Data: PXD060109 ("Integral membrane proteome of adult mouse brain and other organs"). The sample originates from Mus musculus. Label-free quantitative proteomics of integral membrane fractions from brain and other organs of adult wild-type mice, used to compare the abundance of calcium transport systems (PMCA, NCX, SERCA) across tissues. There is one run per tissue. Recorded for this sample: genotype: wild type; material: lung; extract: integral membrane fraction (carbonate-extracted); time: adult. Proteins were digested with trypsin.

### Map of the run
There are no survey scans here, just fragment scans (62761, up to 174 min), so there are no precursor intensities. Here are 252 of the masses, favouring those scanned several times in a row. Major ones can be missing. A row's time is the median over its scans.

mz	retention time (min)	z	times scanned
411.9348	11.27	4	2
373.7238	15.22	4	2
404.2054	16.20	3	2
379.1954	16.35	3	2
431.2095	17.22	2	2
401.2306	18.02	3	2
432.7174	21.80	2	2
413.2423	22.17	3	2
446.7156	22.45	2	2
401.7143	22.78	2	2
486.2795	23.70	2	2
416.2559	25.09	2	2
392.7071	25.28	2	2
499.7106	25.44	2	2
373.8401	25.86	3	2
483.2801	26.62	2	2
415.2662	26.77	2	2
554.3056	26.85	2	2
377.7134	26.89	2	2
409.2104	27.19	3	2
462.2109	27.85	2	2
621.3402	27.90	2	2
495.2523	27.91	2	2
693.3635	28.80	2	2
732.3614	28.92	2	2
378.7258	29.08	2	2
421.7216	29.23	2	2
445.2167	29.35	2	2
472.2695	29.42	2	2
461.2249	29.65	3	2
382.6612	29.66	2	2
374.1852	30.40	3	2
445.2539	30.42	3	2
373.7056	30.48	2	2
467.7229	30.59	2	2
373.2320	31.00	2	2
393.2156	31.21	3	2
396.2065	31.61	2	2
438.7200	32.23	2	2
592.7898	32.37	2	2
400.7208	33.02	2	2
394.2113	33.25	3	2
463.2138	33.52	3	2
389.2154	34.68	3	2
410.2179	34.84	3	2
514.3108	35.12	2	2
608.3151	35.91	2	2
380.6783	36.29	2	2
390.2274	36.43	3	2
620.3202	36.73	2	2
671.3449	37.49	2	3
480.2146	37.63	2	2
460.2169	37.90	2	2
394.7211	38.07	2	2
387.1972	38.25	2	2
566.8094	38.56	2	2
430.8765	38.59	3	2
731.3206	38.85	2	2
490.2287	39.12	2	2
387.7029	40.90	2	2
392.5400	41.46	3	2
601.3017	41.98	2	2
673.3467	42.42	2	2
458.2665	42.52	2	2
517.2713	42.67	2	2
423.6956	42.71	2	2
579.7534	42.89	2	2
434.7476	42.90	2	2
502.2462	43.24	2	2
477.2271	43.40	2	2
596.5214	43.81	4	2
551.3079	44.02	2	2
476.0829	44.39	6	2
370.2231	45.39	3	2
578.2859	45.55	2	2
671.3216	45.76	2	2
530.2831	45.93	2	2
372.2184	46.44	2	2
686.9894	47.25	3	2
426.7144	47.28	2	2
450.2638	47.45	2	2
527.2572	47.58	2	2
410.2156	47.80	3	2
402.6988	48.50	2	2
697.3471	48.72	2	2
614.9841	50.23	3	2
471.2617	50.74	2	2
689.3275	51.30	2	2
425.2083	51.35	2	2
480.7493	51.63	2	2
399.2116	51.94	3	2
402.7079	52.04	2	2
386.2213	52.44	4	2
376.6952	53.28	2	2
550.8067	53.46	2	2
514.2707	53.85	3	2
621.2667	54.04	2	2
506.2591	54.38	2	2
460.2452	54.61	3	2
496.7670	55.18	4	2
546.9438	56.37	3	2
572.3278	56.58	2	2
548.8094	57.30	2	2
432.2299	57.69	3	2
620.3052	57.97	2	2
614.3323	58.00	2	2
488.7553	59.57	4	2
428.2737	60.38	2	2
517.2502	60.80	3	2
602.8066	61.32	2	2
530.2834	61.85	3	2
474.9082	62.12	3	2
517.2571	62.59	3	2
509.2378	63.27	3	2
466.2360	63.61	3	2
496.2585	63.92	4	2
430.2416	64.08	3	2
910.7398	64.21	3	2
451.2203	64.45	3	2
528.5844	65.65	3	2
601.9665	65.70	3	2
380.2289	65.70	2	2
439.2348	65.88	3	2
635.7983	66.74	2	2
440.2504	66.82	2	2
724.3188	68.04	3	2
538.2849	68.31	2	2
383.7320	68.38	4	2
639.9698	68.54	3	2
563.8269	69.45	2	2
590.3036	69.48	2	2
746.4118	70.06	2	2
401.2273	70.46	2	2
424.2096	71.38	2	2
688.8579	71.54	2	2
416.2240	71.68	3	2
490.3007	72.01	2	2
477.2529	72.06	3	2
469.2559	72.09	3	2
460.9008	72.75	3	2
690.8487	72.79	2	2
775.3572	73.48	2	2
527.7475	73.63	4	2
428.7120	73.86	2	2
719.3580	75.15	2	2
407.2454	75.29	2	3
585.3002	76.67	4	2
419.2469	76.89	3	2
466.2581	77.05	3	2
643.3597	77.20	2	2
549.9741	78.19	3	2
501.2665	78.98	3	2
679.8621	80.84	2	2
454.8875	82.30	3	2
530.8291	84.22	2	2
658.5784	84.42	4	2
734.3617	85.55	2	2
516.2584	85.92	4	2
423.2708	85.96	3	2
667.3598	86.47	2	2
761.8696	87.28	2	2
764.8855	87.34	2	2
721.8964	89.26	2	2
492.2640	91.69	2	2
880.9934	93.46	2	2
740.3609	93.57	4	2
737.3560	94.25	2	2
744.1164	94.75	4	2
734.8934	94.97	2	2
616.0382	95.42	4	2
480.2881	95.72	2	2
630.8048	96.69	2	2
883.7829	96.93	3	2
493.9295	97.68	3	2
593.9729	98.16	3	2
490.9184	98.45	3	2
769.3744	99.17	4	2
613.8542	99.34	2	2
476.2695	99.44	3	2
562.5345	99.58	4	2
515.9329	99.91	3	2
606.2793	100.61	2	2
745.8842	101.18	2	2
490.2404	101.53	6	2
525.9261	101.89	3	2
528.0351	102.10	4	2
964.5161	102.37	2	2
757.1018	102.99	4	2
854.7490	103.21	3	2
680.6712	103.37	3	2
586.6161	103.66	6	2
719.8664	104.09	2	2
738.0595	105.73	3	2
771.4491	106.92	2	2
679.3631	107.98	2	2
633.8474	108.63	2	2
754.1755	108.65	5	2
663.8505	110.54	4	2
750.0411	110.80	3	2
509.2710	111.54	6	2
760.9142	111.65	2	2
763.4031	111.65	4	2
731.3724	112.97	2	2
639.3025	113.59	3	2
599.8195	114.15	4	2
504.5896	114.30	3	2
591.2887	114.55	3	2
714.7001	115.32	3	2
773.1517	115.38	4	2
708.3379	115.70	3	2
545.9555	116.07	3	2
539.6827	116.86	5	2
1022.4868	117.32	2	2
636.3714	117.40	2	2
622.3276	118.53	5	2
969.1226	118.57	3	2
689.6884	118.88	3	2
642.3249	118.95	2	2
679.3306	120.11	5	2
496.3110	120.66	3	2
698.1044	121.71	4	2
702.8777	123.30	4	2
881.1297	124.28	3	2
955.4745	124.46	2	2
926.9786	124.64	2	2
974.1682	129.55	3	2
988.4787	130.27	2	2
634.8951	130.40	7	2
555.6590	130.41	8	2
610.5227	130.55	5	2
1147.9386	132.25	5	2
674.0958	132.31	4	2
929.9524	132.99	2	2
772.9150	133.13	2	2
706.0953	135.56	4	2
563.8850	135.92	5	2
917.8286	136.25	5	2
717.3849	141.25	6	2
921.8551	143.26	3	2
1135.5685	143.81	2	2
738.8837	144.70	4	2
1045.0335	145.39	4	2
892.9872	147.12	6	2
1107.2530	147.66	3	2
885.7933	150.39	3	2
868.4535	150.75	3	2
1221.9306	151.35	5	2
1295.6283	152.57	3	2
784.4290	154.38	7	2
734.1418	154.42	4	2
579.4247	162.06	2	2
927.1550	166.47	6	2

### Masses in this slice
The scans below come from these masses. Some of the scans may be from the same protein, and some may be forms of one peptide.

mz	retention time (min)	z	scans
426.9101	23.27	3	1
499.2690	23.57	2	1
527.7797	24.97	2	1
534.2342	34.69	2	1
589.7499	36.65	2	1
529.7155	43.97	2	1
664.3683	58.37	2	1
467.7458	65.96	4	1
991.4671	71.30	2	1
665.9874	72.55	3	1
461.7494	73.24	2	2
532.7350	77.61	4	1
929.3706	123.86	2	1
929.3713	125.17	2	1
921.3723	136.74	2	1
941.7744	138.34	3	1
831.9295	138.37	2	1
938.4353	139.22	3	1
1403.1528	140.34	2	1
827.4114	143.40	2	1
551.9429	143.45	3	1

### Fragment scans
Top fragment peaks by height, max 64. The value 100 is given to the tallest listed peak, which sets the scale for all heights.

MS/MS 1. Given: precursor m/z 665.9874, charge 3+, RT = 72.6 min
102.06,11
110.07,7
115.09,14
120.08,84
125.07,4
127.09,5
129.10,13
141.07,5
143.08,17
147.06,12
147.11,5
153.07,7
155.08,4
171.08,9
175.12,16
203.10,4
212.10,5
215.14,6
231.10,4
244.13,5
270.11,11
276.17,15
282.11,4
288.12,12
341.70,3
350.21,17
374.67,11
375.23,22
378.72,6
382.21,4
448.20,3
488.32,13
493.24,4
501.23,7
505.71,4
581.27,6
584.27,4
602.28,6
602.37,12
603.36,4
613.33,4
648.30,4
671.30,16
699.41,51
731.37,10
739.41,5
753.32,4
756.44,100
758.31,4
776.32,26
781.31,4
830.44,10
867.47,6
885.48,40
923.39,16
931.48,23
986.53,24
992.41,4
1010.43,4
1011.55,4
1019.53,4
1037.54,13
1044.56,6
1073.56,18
Peak labels: y1 +R at 175.12 | y2 +T at 276.17 | y3 +V at 375.23 | y4 +L at 488.32 | y6 +PN at 699.41 | y6++ at 350.21 | y7 +G at 756.44 | y7++ at 378.72 | y8 +E at 885.48 | y9 +T at 986.53 | y10 +S at 1073.56 | b2 +AA at 143.08 | b5 +DKD at 501.23 | b6 +T at 602.28 | b7 +C[Propionamide] at 776.32 | b8 +F at 923.39 | b9 +S at 1010.43 | b9++ at 505.71 | y6-NH3++ at 341.70 | y7-NH3 at 739.41 | y8-H2O at 867.47 | b2-H2O at 125.07 | b6-H2O at 584.27 | b7-H2O at 758.31 | b9-H2O at 992.41 | a2 at 115.09 | internal-GP-CO at 127.09 | internal-GP at 155.08 | internal-TE-CO at 203.10 | internal-PN at 212.10 | internal-TE at 231.10 | internal-DK at 244.13 | internal-TEG-H2O at 270.11 | internal-TEG at 288.12 | internal-GPNL at 382.21 | Imm-E at 102.06 | Imm-F at 120.08
Sequences that fit:
* AADKDTC[Propionamide]FSTEGPNLVTR, high

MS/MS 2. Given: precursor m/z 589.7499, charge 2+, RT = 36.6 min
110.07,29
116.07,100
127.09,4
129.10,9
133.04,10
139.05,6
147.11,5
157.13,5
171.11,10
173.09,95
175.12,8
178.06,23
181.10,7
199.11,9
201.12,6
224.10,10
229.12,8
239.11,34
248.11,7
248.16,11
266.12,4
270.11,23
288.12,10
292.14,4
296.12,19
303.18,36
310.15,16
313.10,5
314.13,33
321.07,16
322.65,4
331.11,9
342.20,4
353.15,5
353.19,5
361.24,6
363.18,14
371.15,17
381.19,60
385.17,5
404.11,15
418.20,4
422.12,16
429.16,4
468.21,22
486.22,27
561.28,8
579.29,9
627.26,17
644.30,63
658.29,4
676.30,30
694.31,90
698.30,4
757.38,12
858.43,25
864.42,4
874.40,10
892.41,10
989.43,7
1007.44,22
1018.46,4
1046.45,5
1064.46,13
Peak labels: y1 +R at 175.12 | y2 +Q at 303.18 | y3 +D at 418.20 | y5 +PE at 644.30 | y5++ at 322.65 | y6 +L at 757.38 | y7 +T at 858.43 | y8 +C[Carbamidomethyl] at 1018.46 | b2 +C[Carbamidomethyl]C[Carbamidomethyl] at 321.07 | b3 +T at 422.12 | b3-H2O at 404.11 | a1 at 133.04
Sequences that fit:
* C[Carbamidomethyl]C[Carbamidomethyl]TLPEDQR, very high
Likely interfering peptide: HTAAPTDPTDGP [z=2] - y1 at 116.07 | y2 at 173.09 | b2 at 239.11 | y3 at 288.12 | b3 at 310.15 | b4 at 381.19 | y5 at 486.22 | b6 at 579.29 | b7 at 694.31 | b9 at 892.41 | b10 at 1007.44 | b11 at 1064.46

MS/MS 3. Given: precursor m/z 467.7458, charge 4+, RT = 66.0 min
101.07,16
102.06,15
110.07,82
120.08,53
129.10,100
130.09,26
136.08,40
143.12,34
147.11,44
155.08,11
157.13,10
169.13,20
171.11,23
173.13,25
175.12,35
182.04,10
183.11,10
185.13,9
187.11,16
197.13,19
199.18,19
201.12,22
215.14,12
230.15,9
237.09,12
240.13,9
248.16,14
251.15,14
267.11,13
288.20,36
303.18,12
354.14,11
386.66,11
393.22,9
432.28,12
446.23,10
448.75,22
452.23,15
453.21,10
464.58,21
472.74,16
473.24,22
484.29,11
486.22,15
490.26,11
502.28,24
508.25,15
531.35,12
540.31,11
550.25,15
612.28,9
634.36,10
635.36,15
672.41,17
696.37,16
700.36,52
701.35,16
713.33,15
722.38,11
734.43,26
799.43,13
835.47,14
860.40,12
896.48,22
Peak labels: y1 +K at 147.11 | y2 +T at 248.16 | y4 +HV at 484.29 | y6 +SE at 700.36 | y7 +V at 799.43 | y8 +P at 896.48 | y8++ at 448.75 | y12++ at 696.37 | y12+++ at 464.58 | y13+++ +L at 502.28 | y1-H2O at 129.10 | y1-NH3 at 130.09 | y2-H2O at 230.15 | y9-H2O++ at 490.26 | internal-SEH at 354.14 | internal-VSEH at 453.21 | Imm-E at 102.06 | Imm-H at 110.07
Sequences that fit:
* VC[Trioxidation]LLHEKTPVSEHVTK, high

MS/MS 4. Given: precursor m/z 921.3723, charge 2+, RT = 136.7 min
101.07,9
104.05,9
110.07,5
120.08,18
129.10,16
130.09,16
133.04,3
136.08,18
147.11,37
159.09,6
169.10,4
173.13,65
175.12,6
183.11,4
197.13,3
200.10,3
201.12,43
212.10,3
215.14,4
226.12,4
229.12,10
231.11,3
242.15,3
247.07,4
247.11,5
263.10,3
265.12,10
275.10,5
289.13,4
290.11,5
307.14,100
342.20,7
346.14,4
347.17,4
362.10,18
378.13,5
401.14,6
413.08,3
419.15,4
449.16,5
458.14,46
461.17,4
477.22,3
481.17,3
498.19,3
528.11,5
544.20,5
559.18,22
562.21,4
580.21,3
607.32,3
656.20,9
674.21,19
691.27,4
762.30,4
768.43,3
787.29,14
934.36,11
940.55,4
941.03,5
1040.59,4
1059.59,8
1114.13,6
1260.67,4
Peak labels: y1 +K at 147.11 | y2 +C[Carbamidomethyl] at 307.14 | y3 +C[Trioxidation] at 458.14 | y4 +T at 559.18 | y5 +D at 674.21 | y6 +L at 787.29 | y7 +F at 934.36 | b2 +TV at 201.12 | b5 +MDD at 562.21 | y1-H2O at 129.10 | y1-NH3 at 130.09 | y2-H2O at 289.13 | y2-NH3 at 290.11 | y5-H2O at 656.20 | b2-H2O at 183.11 | b5-H2O at 544.20 | b6-H2O at 691.27 | a2 at 173.13 | internal-AQ at 200.10 | internal-LD at 229.12 | internal-VM at 231.11 | internal-MD at 247.07 | internal-DF at 263.10 | internal-FAQ at 347.17 | internal-MDD at 362.10 | internal-DDF at 378.13 | internal-TC[Trioxidation]C[Carbamidomethyl] at 413.08 | internal-DDFA at 449.16 | internal-VMDD at 461.17 | internal-DTC[Trioxidation]C[Carbamidomethyl] at 528.11 | Imm-Q at 101.07 | Imm-M at 104.05 | Imm-F at 120.08 | Imm-C(cam) at 133.04
Sequences that fit:
* TVMDDFAQFLDTC[Trioxidation]C[Carbamidomethyl]K, high

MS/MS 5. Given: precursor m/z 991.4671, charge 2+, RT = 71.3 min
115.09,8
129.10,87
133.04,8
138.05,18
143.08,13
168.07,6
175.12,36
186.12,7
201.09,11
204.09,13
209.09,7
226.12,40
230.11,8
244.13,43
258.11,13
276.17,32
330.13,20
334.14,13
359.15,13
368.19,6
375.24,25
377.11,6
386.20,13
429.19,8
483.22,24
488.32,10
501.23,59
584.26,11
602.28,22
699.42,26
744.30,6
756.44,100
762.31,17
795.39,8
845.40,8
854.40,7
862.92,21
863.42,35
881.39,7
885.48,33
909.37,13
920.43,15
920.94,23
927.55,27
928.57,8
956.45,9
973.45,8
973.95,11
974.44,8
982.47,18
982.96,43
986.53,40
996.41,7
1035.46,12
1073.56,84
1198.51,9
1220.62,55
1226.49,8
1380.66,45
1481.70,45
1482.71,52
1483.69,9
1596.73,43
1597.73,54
Compared with scan 1, the neutral mass is about 14.02 Da lighter. Shared peaks include scan 1's y2, y3, y4, y6, y7, y8, y9 and y10. Moved by the same mass: scan 1's b7 to 762.31, b8 to 909.37, b9 to 996.41.
Peak labels: y1 +R at 175.12 | y2 +T at 276.17 | y3 +V at 375.24 | y4 +L at 488.32 | y6 +PN at 699.42 | y7 +G at 756.44 | y8 +E at 885.48 | y9 +T at 986.53 | y10 +S at 1073.56 | y11 +F at 1220.62 | y12 +C[Carbamidomethyl] at 1380.66 | y13 +T at 1481.70 | y14 +D at 1596.73 | y15++ +K at 862.92 | y16++ +D at 920.43 | b2 +AA at 143.08 | b3 +D at 258.11 | b4 +K at 386.20 | b5 +D at 501.23 | b6 +T at 602.28 | b7 +C[Carbamidomethyl] at 762.31 | b8 +F at 909.37 | b9 +S at 996.41 | b11 +TE at 1226.49 | y15-NH3++ at 854.40 | b4-H2O at 368.19 | b5-H2O at 483.22 | b6-H2O at 584.26 | b7-H2O at 744.30 | a2 at 115.09 | a3 at 230.11 | a11 at 1198.51 | precursor-H2O++ at 982.47 | precursor-NH3++ at 982.96 | internal-DK at 244.13 | internal-DKD at 359.15 | internal-DTC[Carbamidomethyl] at 377.11 | Imm-C(cam) at 133.04 | y15++ iso1 at 863.42 | y16++ iso1 at 920.94 | y13 iso1 at 1482.71 | y14 iso1 at 1597.73
Sequences that fit:
* AADKDTC[Carbamidomethyl]FSTEGPNLVTR, very high

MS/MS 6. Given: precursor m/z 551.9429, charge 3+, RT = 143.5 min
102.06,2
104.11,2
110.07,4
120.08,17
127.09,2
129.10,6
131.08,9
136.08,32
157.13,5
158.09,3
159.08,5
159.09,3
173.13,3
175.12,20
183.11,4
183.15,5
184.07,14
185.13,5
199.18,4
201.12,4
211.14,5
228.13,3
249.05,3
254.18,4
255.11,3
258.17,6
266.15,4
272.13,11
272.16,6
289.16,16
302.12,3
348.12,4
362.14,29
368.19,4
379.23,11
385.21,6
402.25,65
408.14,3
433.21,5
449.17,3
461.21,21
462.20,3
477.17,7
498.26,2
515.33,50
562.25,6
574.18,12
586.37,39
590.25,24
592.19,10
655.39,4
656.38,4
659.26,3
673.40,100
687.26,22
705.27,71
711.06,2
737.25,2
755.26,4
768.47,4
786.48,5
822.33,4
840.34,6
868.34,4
Peak labels: y1 +R at 175.12 | y2 +N at 289.16 | y3 +L at 402.25 | y4 +I at 515.33 | y4++ at 258.17 | y5 +A at 586.37 | y6 +S at 673.40 | y7 +L at 786.48 | b2 +LP at 211.14 | b3 +C[Trioxidation] at 362.14 | b4 +V at 461.21 | b5 +E at 590.25 | b6 +D at 705.27 | b7 +Y at 868.34 | y1-NH3 at 158.09 | y2-NH3 at 272.13 | y6-H2O at 655.39 | y7-H2O at 768.47 | b6-H2O at 687.26 | a2 at 183.15 | a4 at 433.21 | a5 at 562.25 | a7 at 840.34 | internal-SA-CO at 131.08 | internal-AI-CO at 157.13 | internal-SA at 159.08 | internal-LS-CO at 173.13 | internal-LS-H2O at 183.11 | internal-AI at 185.13 | internal-LS at 201.12 | internal-LN at 228.13 | internal-PC[Trioxidation] at 249.05 | internal-PC[Trioxidation]V at 348.12 | internal-EDY at 408.14 | internal-PC[Trioxidation]VE at 477.17 | internal-PC[Trioxidation]VED at 592.19 | internal-PC[Trioxidation]VEDY at 755.26 | Imm-E at 102.06 | Imm-Y at 136.08
Sequences that fit:
* LPC[Trioxidation]VEDYLSAILNR, high

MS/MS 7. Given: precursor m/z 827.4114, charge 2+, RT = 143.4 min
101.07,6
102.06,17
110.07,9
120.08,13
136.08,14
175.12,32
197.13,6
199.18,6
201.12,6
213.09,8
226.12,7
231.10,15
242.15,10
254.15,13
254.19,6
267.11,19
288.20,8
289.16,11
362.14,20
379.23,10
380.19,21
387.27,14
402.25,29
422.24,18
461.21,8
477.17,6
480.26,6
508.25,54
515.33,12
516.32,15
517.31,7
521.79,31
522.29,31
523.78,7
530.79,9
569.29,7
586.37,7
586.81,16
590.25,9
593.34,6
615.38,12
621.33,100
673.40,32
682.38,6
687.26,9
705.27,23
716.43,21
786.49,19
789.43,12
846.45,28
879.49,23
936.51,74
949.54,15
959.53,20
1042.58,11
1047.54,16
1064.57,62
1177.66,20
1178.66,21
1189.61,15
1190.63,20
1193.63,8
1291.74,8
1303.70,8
Same neutral mass as scan 6, at another charge and at about the same time. The peaks in common include scan 6's b6, y1, y2, y3, y4, y5, y6 and y7.
Peak labels: y1 +R at 175.12 | y2 +N at 289.16 | y3 +L at 402.25 | y4 +I at 515.33 | y5 +A at 586.37 | y6 +S at 673.40 | y7 +L at 786.49 | y8 +Y at 949.54 | y9 +D at 1064.57 | y10 +E at 1193.63 | b3 +LPC[Trioxidation] at 362.14 | b4 +V at 461.21 | b5 +E at 590.25 | b6 +D at 705.27 | y9-NH3 at 1047.54 | y9-H2O++ at 523.78 | b6-H2O at 687.26 | internal-PC[Trioxidation]VE at 477.17 | Imm-E at 102.06 | Imm-Y at 136.08
Sequences that fit:
* LPC[Trioxidation]VEDYLSAILNR, high

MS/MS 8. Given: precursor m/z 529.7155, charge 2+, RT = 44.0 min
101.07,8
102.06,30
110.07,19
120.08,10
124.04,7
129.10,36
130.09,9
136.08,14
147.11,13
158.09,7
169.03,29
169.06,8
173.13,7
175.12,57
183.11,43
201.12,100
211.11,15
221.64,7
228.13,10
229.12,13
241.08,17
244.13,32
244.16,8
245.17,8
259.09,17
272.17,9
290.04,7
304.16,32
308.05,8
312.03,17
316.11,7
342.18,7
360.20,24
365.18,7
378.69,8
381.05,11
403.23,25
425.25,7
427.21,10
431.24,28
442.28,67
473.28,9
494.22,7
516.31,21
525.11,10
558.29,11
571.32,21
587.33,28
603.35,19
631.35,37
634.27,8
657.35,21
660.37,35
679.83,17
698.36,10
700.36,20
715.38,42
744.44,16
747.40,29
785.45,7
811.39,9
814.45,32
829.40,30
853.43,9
Peak labels: y1 +R at 175.12 | y2 +E at 304.16 | y3 +V at 403.23 | y4 +L at 516.31 | y5 +S at 603.35 | y6 +G at 660.37 | y7 +S at 747.40 | b2 +C[Trioxidation]C[Carbamidomethyl] at 312.03 | y1-NH3 at 158.09 | b3-H2O at 381.05 | b5-H2O at 525.11 | Imm-E at 102.06
Sequences that fit:
* C[Trioxidation]C[Carbamidomethyl]SGSLVER, high

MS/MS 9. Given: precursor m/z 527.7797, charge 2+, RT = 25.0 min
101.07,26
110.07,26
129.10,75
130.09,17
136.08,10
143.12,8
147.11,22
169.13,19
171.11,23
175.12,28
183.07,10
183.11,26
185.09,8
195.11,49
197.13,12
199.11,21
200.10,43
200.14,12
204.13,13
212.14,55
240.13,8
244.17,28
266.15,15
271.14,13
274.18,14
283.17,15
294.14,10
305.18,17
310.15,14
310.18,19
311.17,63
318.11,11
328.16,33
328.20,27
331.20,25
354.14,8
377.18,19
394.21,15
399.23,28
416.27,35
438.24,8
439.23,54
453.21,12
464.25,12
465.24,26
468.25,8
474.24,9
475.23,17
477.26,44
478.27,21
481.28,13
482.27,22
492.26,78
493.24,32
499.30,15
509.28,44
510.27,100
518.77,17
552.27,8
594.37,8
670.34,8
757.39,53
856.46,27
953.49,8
Peak labels: y1 +K at 147.11 | y5 at 670.34 | y6 +S at 757.39 | y7 +V at 856.46 | y8 +P at 953.49 | y8++ at 477.26 | b2 +TP at 199.11 | y1-H2O at 129.10 | y1-NH3 at 130.09 | y8-H2O++ at 468.25 | a2 at 171.11 | precursor-H2O++ at 518.77 | Imm-H at 110.07
Sequences that fit:
* TPVSEH[Carbamidomethyl]VTK, very low
* TPVSE[Carbamidomethyl]HVTK, very low
Localization is not certain.

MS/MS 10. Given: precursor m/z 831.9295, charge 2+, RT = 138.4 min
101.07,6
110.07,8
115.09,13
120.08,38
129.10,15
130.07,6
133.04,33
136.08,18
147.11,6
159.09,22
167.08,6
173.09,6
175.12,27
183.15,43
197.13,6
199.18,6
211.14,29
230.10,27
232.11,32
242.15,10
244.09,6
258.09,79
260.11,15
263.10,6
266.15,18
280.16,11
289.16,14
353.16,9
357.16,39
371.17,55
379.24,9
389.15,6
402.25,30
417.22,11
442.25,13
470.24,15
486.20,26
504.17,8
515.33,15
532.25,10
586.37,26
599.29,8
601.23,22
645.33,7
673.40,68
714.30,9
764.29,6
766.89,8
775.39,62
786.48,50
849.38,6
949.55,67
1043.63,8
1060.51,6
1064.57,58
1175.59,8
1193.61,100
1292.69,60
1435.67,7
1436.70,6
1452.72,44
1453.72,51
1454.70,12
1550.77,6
Relative to scan 7, the neutral mass is about 9.04 Da heavier. Shared peaks include that scan's y3, y4, y5, y6, y7, y8, y9 and y10. Shifted by that mass: scan 7's b3 to 371.17, b4 to 470.24, b5 to 599.29.
Peak labels: y1 +R at 175.12 | y2 +N at 289.16 | y3 +L at 402.25 | y4 +I at 515.33 | y5 +A at 586.37 | y6 +S at 673.40 | y7 +L at 786.48 | y8 +Y at 949.55 | y9 +D at 1064.57 | y10 +E at 1193.61 | y11 +V at 1292.69 | y12 +C[Carbamidomethyl] at 1452.72 | y13++ +P at 775.39 | b2 +LP at 211.14 | b3 +C[Carbamidomethyl] at 371.17 | b4 +V at 470.24 | b5 +E at 599.29 | b3-H2O at 353.16 | a2 at 183.15 | a4 at 442.25 | internal-PC[Carbamidomethyl]-CO at 230.10 | internal-C[Carbamidomethyl]V-CO at 232.11 | internal-PC[Carbamidomethyl] at 258.09 | internal-C[Carbamidomethyl]V at 260.11 | internal-PC[Carbamidomethyl]V at 357.16 | internal-C[Carbamidomethyl]VE at 389.15 | internal-PC[Carbamidomethyl]VE at 486.20 | internal-C[Carbamidomethyl]VED at 504.17 | internal-PC[Carbamidomethyl]VED at 601.23 | internal-PC[Carbamidomethyl]VEDY at 764.29 | Imm-C(cam) at 133.04 | Imm-Y at 136.08 | y12 iso1 at 1453.72
Sequences that fit:
* LPC[Carbamidomethyl]VEDYLSAILNR, very high

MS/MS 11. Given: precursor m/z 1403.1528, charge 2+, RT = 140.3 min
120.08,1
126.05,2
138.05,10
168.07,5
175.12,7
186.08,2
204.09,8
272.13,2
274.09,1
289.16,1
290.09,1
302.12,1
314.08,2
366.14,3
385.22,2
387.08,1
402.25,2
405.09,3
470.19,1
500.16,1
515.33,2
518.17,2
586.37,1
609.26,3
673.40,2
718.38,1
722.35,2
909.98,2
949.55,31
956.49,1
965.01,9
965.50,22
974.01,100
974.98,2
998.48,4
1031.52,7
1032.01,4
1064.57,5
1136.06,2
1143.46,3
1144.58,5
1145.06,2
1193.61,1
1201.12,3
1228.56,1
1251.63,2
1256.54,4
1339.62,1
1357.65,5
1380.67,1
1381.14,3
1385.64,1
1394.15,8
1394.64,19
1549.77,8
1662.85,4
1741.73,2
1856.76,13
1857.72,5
Compared with scan 10, the neutral mass is about 1142.45 Da heavier. Shared peaks include scan 10's y2, y3, y4, y5, y6, y8, y9 and y10. Shifted by that mass: that scan's b5 to 1741.73 (b14 here).
Peak labels: y1 +R at 175.12 | y2 +N at 289.16 | y3 +L at 402.25 | y4 +I at 515.33 | y5 +A at 586.37 | y6 +S at 673.40 | y8 +YL at 949.55 | y9 +D at 1064.57 | y10 +E at 1193.61 | y13 +PC[Carbamidomethyl]V at 1549.77 | y14 +L at 1662.85 | y15++ +R at 909.98 | y16++ +Q at 974.01 | y17++ +D at 1031.52 | y19++ +PE at 1144.58 | y20++ +L at 1201.12 | y21++ +T at 1251.63 | b3 +C[Pyro-carbamidomethyl]C[Carbamidomethyl]T at 405.09 | b4 +L at 518.17 | b9 at 1143.46 | b10 +L at 1256.54 | b14 at 1741.73 | b15 +D at 1856.76 | y2-NH3 at 272.13 | y3-NH3 at 385.22 | y16-H2O++ at 965.01 | y16-NH3++ at 965.50 | y19-NH3++ at 1136.06 | b3-H2O at 387.08 | b4-H2O at 500.16 | precursor-H2O++ at 1394.15 | precursor-NH3++ at 1394.64 | internal-PEDQ at 470.19
Sequences that fit:
* C[Pyro-carbamidomethyl]C[Carbamidomethyl]TLPEDQRLPC[Carbamidomethyl]VEDYLSAILNR, high

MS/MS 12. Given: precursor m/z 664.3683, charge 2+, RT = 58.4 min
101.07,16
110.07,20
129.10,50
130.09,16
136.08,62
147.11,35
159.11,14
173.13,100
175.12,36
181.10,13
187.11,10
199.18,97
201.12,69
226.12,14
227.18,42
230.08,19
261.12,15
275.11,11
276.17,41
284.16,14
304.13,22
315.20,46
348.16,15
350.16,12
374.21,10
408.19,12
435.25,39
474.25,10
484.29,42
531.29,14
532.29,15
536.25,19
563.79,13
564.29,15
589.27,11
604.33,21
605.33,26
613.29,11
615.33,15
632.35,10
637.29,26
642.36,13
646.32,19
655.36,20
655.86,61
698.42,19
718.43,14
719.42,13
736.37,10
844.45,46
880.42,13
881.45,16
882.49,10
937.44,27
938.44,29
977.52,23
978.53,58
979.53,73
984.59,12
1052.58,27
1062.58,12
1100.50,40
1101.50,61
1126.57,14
Peak labels: y1 +R at 175.12 | y2 +T at 276.17 | y7 at 844.45 | b4 at 484.29 | b6 +TL at 698.42 | b9 +PQE at 1052.58 | y5-NH3 at 613.29 | precursor-H2O++ at 655.36 | precursor-NH3++ at 655.86 | Imm-Q at 101.07
Sequences that fit:
* RLVDTLPQETR, high
Likely interfering peptide: TVM[Oxidation]PYISTTPAK [z=2] - y1 at 147.11 | b2 at 201.12 | y3 at 315.20 | b3 at 348.16 | y6 at 604.33 | y9 at 977.52

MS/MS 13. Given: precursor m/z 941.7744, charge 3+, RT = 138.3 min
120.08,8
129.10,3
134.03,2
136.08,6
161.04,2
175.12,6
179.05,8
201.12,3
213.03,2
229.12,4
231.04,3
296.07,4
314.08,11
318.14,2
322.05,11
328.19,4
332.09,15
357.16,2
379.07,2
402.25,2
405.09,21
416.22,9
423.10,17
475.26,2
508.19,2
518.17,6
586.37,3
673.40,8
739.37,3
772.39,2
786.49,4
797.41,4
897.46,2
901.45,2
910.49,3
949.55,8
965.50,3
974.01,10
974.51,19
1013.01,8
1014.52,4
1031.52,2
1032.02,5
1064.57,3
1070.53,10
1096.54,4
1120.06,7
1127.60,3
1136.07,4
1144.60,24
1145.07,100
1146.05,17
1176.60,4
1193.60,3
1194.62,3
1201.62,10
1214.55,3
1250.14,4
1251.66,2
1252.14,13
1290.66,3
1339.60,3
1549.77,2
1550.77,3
Relative to scan 11, the neutral mass is about 18.01 Da heavier. Recurring here: that scan's y1, y3, y5, y6, y8, y9, y10 and y13.
Peak labels: y1 +R at 175.12 | y3 +LN at 402.25 | y5 +AI at 586.37 | y6 +S at 673.40 | y7 +L at 786.49 | y8 +Y at 949.55 | y9 +D at 1064.57 | y10 +E at 1193.60 | y13 +PC[Carbamidomethyl]V at 1549.77 | y16++ +Q[Deamidated]RL at 974.51 | y17++ +D at 1032.02 | y18++ +E at 1096.54 | y19++ +P at 1145.07 | y20++ +L at 1201.62 | y21++ +T at 1252.14 | y10-NH3 at 1176.60 | y15-NH3++ at 901.45 | y16-H2O++ at 965.50 | y19-H2O++ at 1136.07 | internal-LS at 201.12 | internal-VE at 229.12 | internal-PC[Carbamidomethyl]V at 357.16 | Imm-Y at 136.08 | y13 iso1 at 1550.77
Sequences that fit:
* C[Carbamidomethyl]C[Carbamidomethyl]TLPEDQ[Deamidated]RLPC[Carbamidomethyl]VEDYLSAILNR, high

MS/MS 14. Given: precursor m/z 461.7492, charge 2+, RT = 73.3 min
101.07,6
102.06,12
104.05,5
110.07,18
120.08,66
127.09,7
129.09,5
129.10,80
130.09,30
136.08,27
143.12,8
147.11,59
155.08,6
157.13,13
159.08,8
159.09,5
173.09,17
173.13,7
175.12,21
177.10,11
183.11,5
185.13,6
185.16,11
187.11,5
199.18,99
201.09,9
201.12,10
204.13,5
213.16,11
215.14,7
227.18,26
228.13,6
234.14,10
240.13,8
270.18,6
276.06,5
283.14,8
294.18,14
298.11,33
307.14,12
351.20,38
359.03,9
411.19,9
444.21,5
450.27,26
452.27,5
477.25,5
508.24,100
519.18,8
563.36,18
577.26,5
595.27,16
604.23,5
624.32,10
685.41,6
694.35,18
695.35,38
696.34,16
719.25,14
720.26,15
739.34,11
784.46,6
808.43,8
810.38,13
Peak labels: y1 +K at 147.11 | y2 +C[Trioxidation] at 298.11 | y3 +L at 411.19 | y4 +P at 508.24 | y5 +S at 595.27 | b2 +IL at 227.18 | y1-H2O at 129.10 | y1-NH3 at 130.09 | y5-H2O at 577.26 | a2 at 199.18
Sequences that fit:
* ILTSPLC[Trioxidation]K, high

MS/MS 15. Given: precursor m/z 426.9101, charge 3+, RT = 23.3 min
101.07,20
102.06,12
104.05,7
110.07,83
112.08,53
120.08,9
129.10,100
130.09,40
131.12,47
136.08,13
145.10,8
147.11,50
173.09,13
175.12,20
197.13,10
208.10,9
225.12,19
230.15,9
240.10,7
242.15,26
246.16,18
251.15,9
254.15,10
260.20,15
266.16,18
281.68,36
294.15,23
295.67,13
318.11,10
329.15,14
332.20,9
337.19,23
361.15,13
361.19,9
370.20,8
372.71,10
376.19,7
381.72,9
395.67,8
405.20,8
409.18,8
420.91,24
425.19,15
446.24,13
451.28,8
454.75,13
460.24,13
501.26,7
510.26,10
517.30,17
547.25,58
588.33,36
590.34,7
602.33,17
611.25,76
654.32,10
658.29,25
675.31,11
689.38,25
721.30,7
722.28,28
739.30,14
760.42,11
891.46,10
Peak labels: y1 +K at 147.11 | y2 +L at 260.20 | y4 +EQ at 517.30 | y5 +A at 588.33 | y6 +T at 689.38 | y7 +A at 760.42 | b2 +HK at 266.16 | b5 +PK[Formyl]A at 590.34 | b5++ at 295.67 | b7++ +TA at 381.72 | b8 +E at 891.46 | b8++ at 446.24 | b9++ +Q at 510.26 | y1-H2O at 129.10 | y1-NH3 at 130.09 | b4-H2O++ at 251.15 | b6-H2O++ at 337.19 | b7-H2O++ at 372.71 | b9-H2O++ at 501.26 | precursor-H2O+++ at 420.91 | internal-AEQ at 329.15 | Imm-Q at 101.07 | Imm-E at 102.06 | Imm-H at 110.07
Sequences that fit:
* HKPK[Formyl]ATAEQLK, high

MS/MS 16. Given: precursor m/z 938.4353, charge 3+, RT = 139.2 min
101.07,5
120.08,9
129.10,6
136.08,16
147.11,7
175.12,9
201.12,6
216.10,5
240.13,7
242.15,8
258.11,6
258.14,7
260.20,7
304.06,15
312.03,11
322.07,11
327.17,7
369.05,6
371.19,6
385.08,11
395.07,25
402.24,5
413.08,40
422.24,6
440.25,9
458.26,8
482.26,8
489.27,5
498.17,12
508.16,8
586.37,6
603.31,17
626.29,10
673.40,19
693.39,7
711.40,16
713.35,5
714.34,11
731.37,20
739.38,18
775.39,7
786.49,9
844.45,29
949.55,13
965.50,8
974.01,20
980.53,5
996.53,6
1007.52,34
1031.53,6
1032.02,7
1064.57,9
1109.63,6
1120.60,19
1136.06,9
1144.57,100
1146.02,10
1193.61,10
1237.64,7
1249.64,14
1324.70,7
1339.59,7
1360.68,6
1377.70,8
Against scan 7, this peptide measures about 1159.48 Da heavier. Shared peaks include that scan's y1, y3, y5, y6, y7, y8, y9 and y10.
Peak labels: y1 +R at 175.12 | y3 +LN at 402.24 | y5 +AI at 586.37 | y6 +S at 673.40 | y7 +L at 786.49 | y8 +Y at 949.55 | y9 +D at 1064.57 | y10 +E at 1193.61 | y13++ +PC[Carbamidomethyl]V at 775.39 | y16++ +QRL at 974.01 | y17++ +D at 1031.53 | y19++ +PE at 1144.57 | b2 +C[Trioxidation]C[Carbamidomethyl] at 312.03 | b3 +T at 413.08 | y16-NH3++ at 965.50 | y19-NH3++ at 1136.06 | b3-H2O at 395.07 | b4-H2O at 508.16 | a3 at 385.08 | internal-LS at 201.12 | internal-PEDQR at 626.29 | internal-PEDQRL at 739.38 | Imm-Q at 101.07 | Imm-Y at 136.08
Sequences that fit:
* C[Trioxidation]C[Carbamidomethyl]TLPEDQRLPC[Carbamidomethyl]VEDYLSAILNR, high

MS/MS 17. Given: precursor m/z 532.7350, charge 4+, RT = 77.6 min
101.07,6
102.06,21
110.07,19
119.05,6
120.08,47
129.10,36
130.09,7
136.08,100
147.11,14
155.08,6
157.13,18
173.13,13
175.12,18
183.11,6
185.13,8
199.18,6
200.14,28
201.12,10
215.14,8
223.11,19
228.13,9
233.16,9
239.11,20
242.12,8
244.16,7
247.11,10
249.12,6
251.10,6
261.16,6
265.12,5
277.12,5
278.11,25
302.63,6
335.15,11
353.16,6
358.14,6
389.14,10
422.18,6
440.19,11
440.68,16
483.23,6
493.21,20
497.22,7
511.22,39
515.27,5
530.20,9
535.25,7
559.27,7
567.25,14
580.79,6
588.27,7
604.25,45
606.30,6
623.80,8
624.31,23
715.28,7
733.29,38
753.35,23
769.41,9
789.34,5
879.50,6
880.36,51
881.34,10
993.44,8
Peak labels: no ion series assigned
Sequences that fit: no peptide assigned

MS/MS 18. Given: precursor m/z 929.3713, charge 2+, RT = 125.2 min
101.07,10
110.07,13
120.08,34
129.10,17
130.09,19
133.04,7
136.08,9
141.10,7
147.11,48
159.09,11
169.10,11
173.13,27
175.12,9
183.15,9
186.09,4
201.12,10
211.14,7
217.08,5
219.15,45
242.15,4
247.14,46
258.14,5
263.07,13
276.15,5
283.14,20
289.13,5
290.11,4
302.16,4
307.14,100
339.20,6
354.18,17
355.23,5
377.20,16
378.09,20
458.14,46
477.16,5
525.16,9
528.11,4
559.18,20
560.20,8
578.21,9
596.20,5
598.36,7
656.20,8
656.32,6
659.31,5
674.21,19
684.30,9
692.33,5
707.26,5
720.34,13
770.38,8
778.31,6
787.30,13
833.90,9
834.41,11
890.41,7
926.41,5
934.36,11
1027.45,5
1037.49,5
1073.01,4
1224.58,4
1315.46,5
Relative to scan 4, this peptide measures about 16.00 Da heavier. Recurring here: scan 4's b2, y1, y2, y3, y4, y5, y6 and y7. Moved by the same mass: that scan's b5 to 578.21.
Peak labels: y1 +K at 147.11 | y2 +C[Carbamidomethyl] at 307.14 | y3 +C[Trioxidation] at 458.14 | y4 +T at 559.18 | y5 +D at 674.21 | y6 +L at 787.30 | y7 +F at 934.36 | b2 +TV at 201.12 | b5 +M[Oxidation]DD at 578.21 | y1-H2O at 129.10 | y1-NH3 at 130.09 | y2-H2O at 289.13 | y2-NH3 at 290.11 | y5-H2O at 656.20 | b5-H2O at 560.20 | b6-H2O at 707.26 | b7-H2O at 778.31 | a2 at 173.13 | internal-DT at 217.08 | internal-M[Oxidation]D at 263.07 | internal-M[Oxidation]DD at 378.09 | internal-M[Oxidation]DDF at 525.16 | internal-DTC[Trioxidation]C[Carbamidomethyl] at 528.11 | Imm-Q at 101.07 | Imm-F at 120.08 | Imm-C(cam) at 133.04
Sequences that fit:
* TVM[Oxidation]DDFAQFLDTC[Trioxidation]C[Carbamidomethyl]K, high

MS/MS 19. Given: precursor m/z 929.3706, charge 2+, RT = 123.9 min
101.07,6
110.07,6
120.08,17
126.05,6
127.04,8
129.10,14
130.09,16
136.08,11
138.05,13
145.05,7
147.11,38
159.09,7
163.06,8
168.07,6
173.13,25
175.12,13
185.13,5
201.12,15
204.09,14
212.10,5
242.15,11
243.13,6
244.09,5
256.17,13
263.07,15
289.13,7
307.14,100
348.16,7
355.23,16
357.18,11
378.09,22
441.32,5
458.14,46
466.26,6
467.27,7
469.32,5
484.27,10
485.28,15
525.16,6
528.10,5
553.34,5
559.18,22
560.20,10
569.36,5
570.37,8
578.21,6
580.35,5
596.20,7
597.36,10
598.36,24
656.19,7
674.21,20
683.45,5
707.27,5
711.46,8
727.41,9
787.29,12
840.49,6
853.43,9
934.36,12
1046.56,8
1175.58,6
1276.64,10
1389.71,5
Same precursor as scan 18. Shared peaks include scan 18's b5, y1, y2, y3, y4, y5, y6 and y7.
Peak labels: y1 +K at 147.11 | y2 +C[Carbamidomethyl] at 307.14 | y3 +C[Trioxidation] at 458.14 | y4 +T at 559.18 | y5 +D at 674.21 | y6 +L at 787.29 | y7 +F at 934.36 | b2 +TV at 201.12 | b3 +M[Oxidation] at 348.16 | b5 +DD at 578.21 | y1-H2O at 129.10 | y1-NH3 at 130.09 | y2-H2O at 289.13 | y5-H2O at 656.19 | b5-H2O at 560.20 | b6-H2O at 707.27 | a2 at 173.13 | internal-M[Oxidation]D at 263.07 | internal-M[Oxidation]DD at 378.09 | internal-M[Oxidation]DDF at 525.16 | internal-DTC[Trioxidation]C[Carbamidomethyl] at 528.10 | Imm-Q at 101.07 | Imm-F at 120.08
Sequences that fit:
* TVM[Oxidation]DDFAQFLDTC[Trioxidation]C[Carbamidomethyl]K, high

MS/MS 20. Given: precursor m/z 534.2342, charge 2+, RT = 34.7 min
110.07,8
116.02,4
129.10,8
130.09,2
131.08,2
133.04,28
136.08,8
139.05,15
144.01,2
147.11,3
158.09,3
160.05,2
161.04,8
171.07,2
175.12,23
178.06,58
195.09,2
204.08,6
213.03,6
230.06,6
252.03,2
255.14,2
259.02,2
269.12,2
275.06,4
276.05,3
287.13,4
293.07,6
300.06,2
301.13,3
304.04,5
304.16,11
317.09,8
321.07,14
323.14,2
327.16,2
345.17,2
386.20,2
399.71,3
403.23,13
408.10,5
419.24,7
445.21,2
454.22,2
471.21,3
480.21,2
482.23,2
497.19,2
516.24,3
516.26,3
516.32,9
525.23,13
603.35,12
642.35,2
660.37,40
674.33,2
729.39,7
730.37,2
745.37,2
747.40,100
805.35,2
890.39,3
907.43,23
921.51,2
Relative to scan 8, the neutral mass is about 9.04 Da heavier. Recurring here: scan 8's y1, y2, y3, y5, y6 and y7. Shifted by that mass: that scan's b2 to 321.07.
Peak labels: y1 +R at 175.12 | y2 +E at 304.16 | y3 +V at 403.23 | y5 +SL at 603.35 | y6 +G at 660.37 | y7 +S at 747.40 | y8 +C[Carbamidomethyl] at 907.43 | y8++ at 454.22 | b2 +C[Carbamidomethyl]C[Carbamidomethyl] at 321.07 | b3 +S at 408.10 | y1-NH3 at 158.09 | y2-NH3 at 287.13 | y3-NH3 at 386.20 | y6-H2O at 642.35 | y7-H2O at 729.39 | y7-NH3 at 730.37 | y8-H2O++ at 445.21 | a1 at 133.04 | a2 at 293.07 | precursor-H2O++ at 525.23 | internal-SGSL at 345.17
Sequences that fit:
* C[Carbamidomethyl]C[Carbamidomethyl]SGSLVER, very high

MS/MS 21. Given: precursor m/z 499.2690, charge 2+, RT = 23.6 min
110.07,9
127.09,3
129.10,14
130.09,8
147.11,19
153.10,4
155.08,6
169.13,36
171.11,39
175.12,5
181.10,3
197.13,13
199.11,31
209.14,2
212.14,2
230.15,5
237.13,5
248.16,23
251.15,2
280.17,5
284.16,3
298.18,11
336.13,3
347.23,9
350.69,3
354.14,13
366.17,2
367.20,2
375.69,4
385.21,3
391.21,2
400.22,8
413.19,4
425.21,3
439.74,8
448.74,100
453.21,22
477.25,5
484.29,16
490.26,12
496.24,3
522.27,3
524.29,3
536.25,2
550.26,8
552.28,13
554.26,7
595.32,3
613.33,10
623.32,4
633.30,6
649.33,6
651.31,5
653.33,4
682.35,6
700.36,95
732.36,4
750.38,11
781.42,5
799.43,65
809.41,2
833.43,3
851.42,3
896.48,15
Compared with scan 3, the neutral mass is about 870.43 Da lighter. The peaks in common include that scan's y1, y2, y4, y6, y7, y8 and y8++.
Peak labels: y1 +K at 147.11 | y2 +T at 248.16 | y3 +V at 347.23 | y4 +H at 484.29 | y5 +E at 613.33 | y6 +S at 700.36 | y6++ at 350.69 | y7 +V at 799.43 | y7++ at 400.22 | y8 +P at 896.48 | y8++ at 448.74 | b2 +TP at 199.11 | b3 +V at 298.18 | b4 +S at 385.21 | b6 +EH at 651.31 | b7 +V at 750.38 | b7++ at 375.69 | b8 +T at 851.42 | y1-H2O at 129.10 | y1-NH3 at 130.09 | y2-H2O at 230.15 | y5-H2O at 595.32 | y6-H2O at 682.35 | y7-H2O at 781.42 | y7-H2O++ at 391.21 | y8-H2O++ at 439.74 | b2-H2O at 181.10 | b3-H2O at 280.17 | b4-H2O at 367.20 | b5-H2O at 496.24 | b6-H2O at 633.30 | b7-H2O at 732.36 | a2 at 171.11 | a6 at 623.32 | precursor-H2O++ at 490.26 | internal-PV-CO at 169.13 | internal-PV at 197.13 | internal-HV-CO at 209.14 | internal-HV at 237.13 | internal-PVS at 284.16 | internal-SEH-H2O at 336.13 | internal-SEH at 354.14 | internal-EHV at 366.17 | internal-VSEH at 453.21 | internal-PVSEH at 550.26 | internal-PVSEHV at 649.33 | Imm-H at 110.07
Sequences that fit:
* TPVSEHVTK, very high

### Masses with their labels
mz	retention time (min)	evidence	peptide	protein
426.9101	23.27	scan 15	HKPK[Formyl]ATAEQLK	Alb
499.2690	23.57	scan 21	TPVSEHVTK	Alb
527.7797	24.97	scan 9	TPVSEH[Carbamidomethyl]VTK (only a guess)	Alb, if the peptide is right
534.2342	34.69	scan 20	C[Carbamidomethyl]C[Carbamidomethyl]SGSLVER	Alb
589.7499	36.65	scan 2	C[Carbamidomethyl]C[Carbamidomethyl]TLPEDQR	Alb
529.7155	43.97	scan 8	C[Trioxidation]C[Carbamidomethyl]SGSLVER	Alb
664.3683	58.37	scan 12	RLVDTLPQETR	Scgb1a1
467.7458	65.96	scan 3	VC[Trioxidation]LLHEKTPVSEHVTK	Alb
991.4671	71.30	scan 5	AADKDTC[Carbamidomethyl]FSTEGPNLVTR	Alb
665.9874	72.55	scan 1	AADKDTC[Propionamide]FSTEGPNLVTR	Alb
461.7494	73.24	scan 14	ILTSPLC[Trioxidation]K	Scgb1a1
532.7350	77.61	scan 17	unknown	-
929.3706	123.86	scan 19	TVM[Oxidation]DDFAQFLDTC[Trioxidation]C[Carbamidomethyl]K	Alb
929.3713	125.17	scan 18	TVM[Oxidation]DDFAQFLDTC[Trioxidation]C[Carbamidomethyl]K	Alb
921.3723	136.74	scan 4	TVMDDFAQFLDTC[Trioxidation]C[Carbamidomethyl]K	Alb
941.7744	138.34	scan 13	C[Carbamidomethyl]C[Carbamidomethyl]TLPEDQ[Deamidated]RLPC[Carbamidomethyl]VEDYLSAILNR	Alb
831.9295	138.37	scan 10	LPC[Carbamidomethyl]VEDYLSAILNR	Alb
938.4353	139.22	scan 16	C[Trioxidation]C[Carbamidomethyl]TLPEDQRLPC[Carbamidomethyl]VEDYLSAILNR	Alb
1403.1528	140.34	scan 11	C[Pyro-carbamidomethyl]C[Carbamidomethyl]TLPEDQRLPC[Carbamidomethyl]VEDYLSAILNR	Alb
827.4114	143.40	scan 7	LPC[Trioxidation]VEDYLSAILNR	Alb
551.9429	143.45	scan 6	LPC[Trioxidation]VEDYLSAILNR	Alb

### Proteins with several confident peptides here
- Scans 1, 2, 3, 4, 5, 6, 7, 8, 10, 11, 13, 15, 16, 18, 19, 20 and 21: 9 peptides of Albumin (Alb, P07724). These scans cover residues 461-508 and 559-602 of its 608 residues. Scan 9 may belong here too.
- Scans 12 and 14: 2 peptides of Uteroglobin (Scgb1a1, Q06318). These scans cover residues 64-74 and 84-91 of its 96 residues.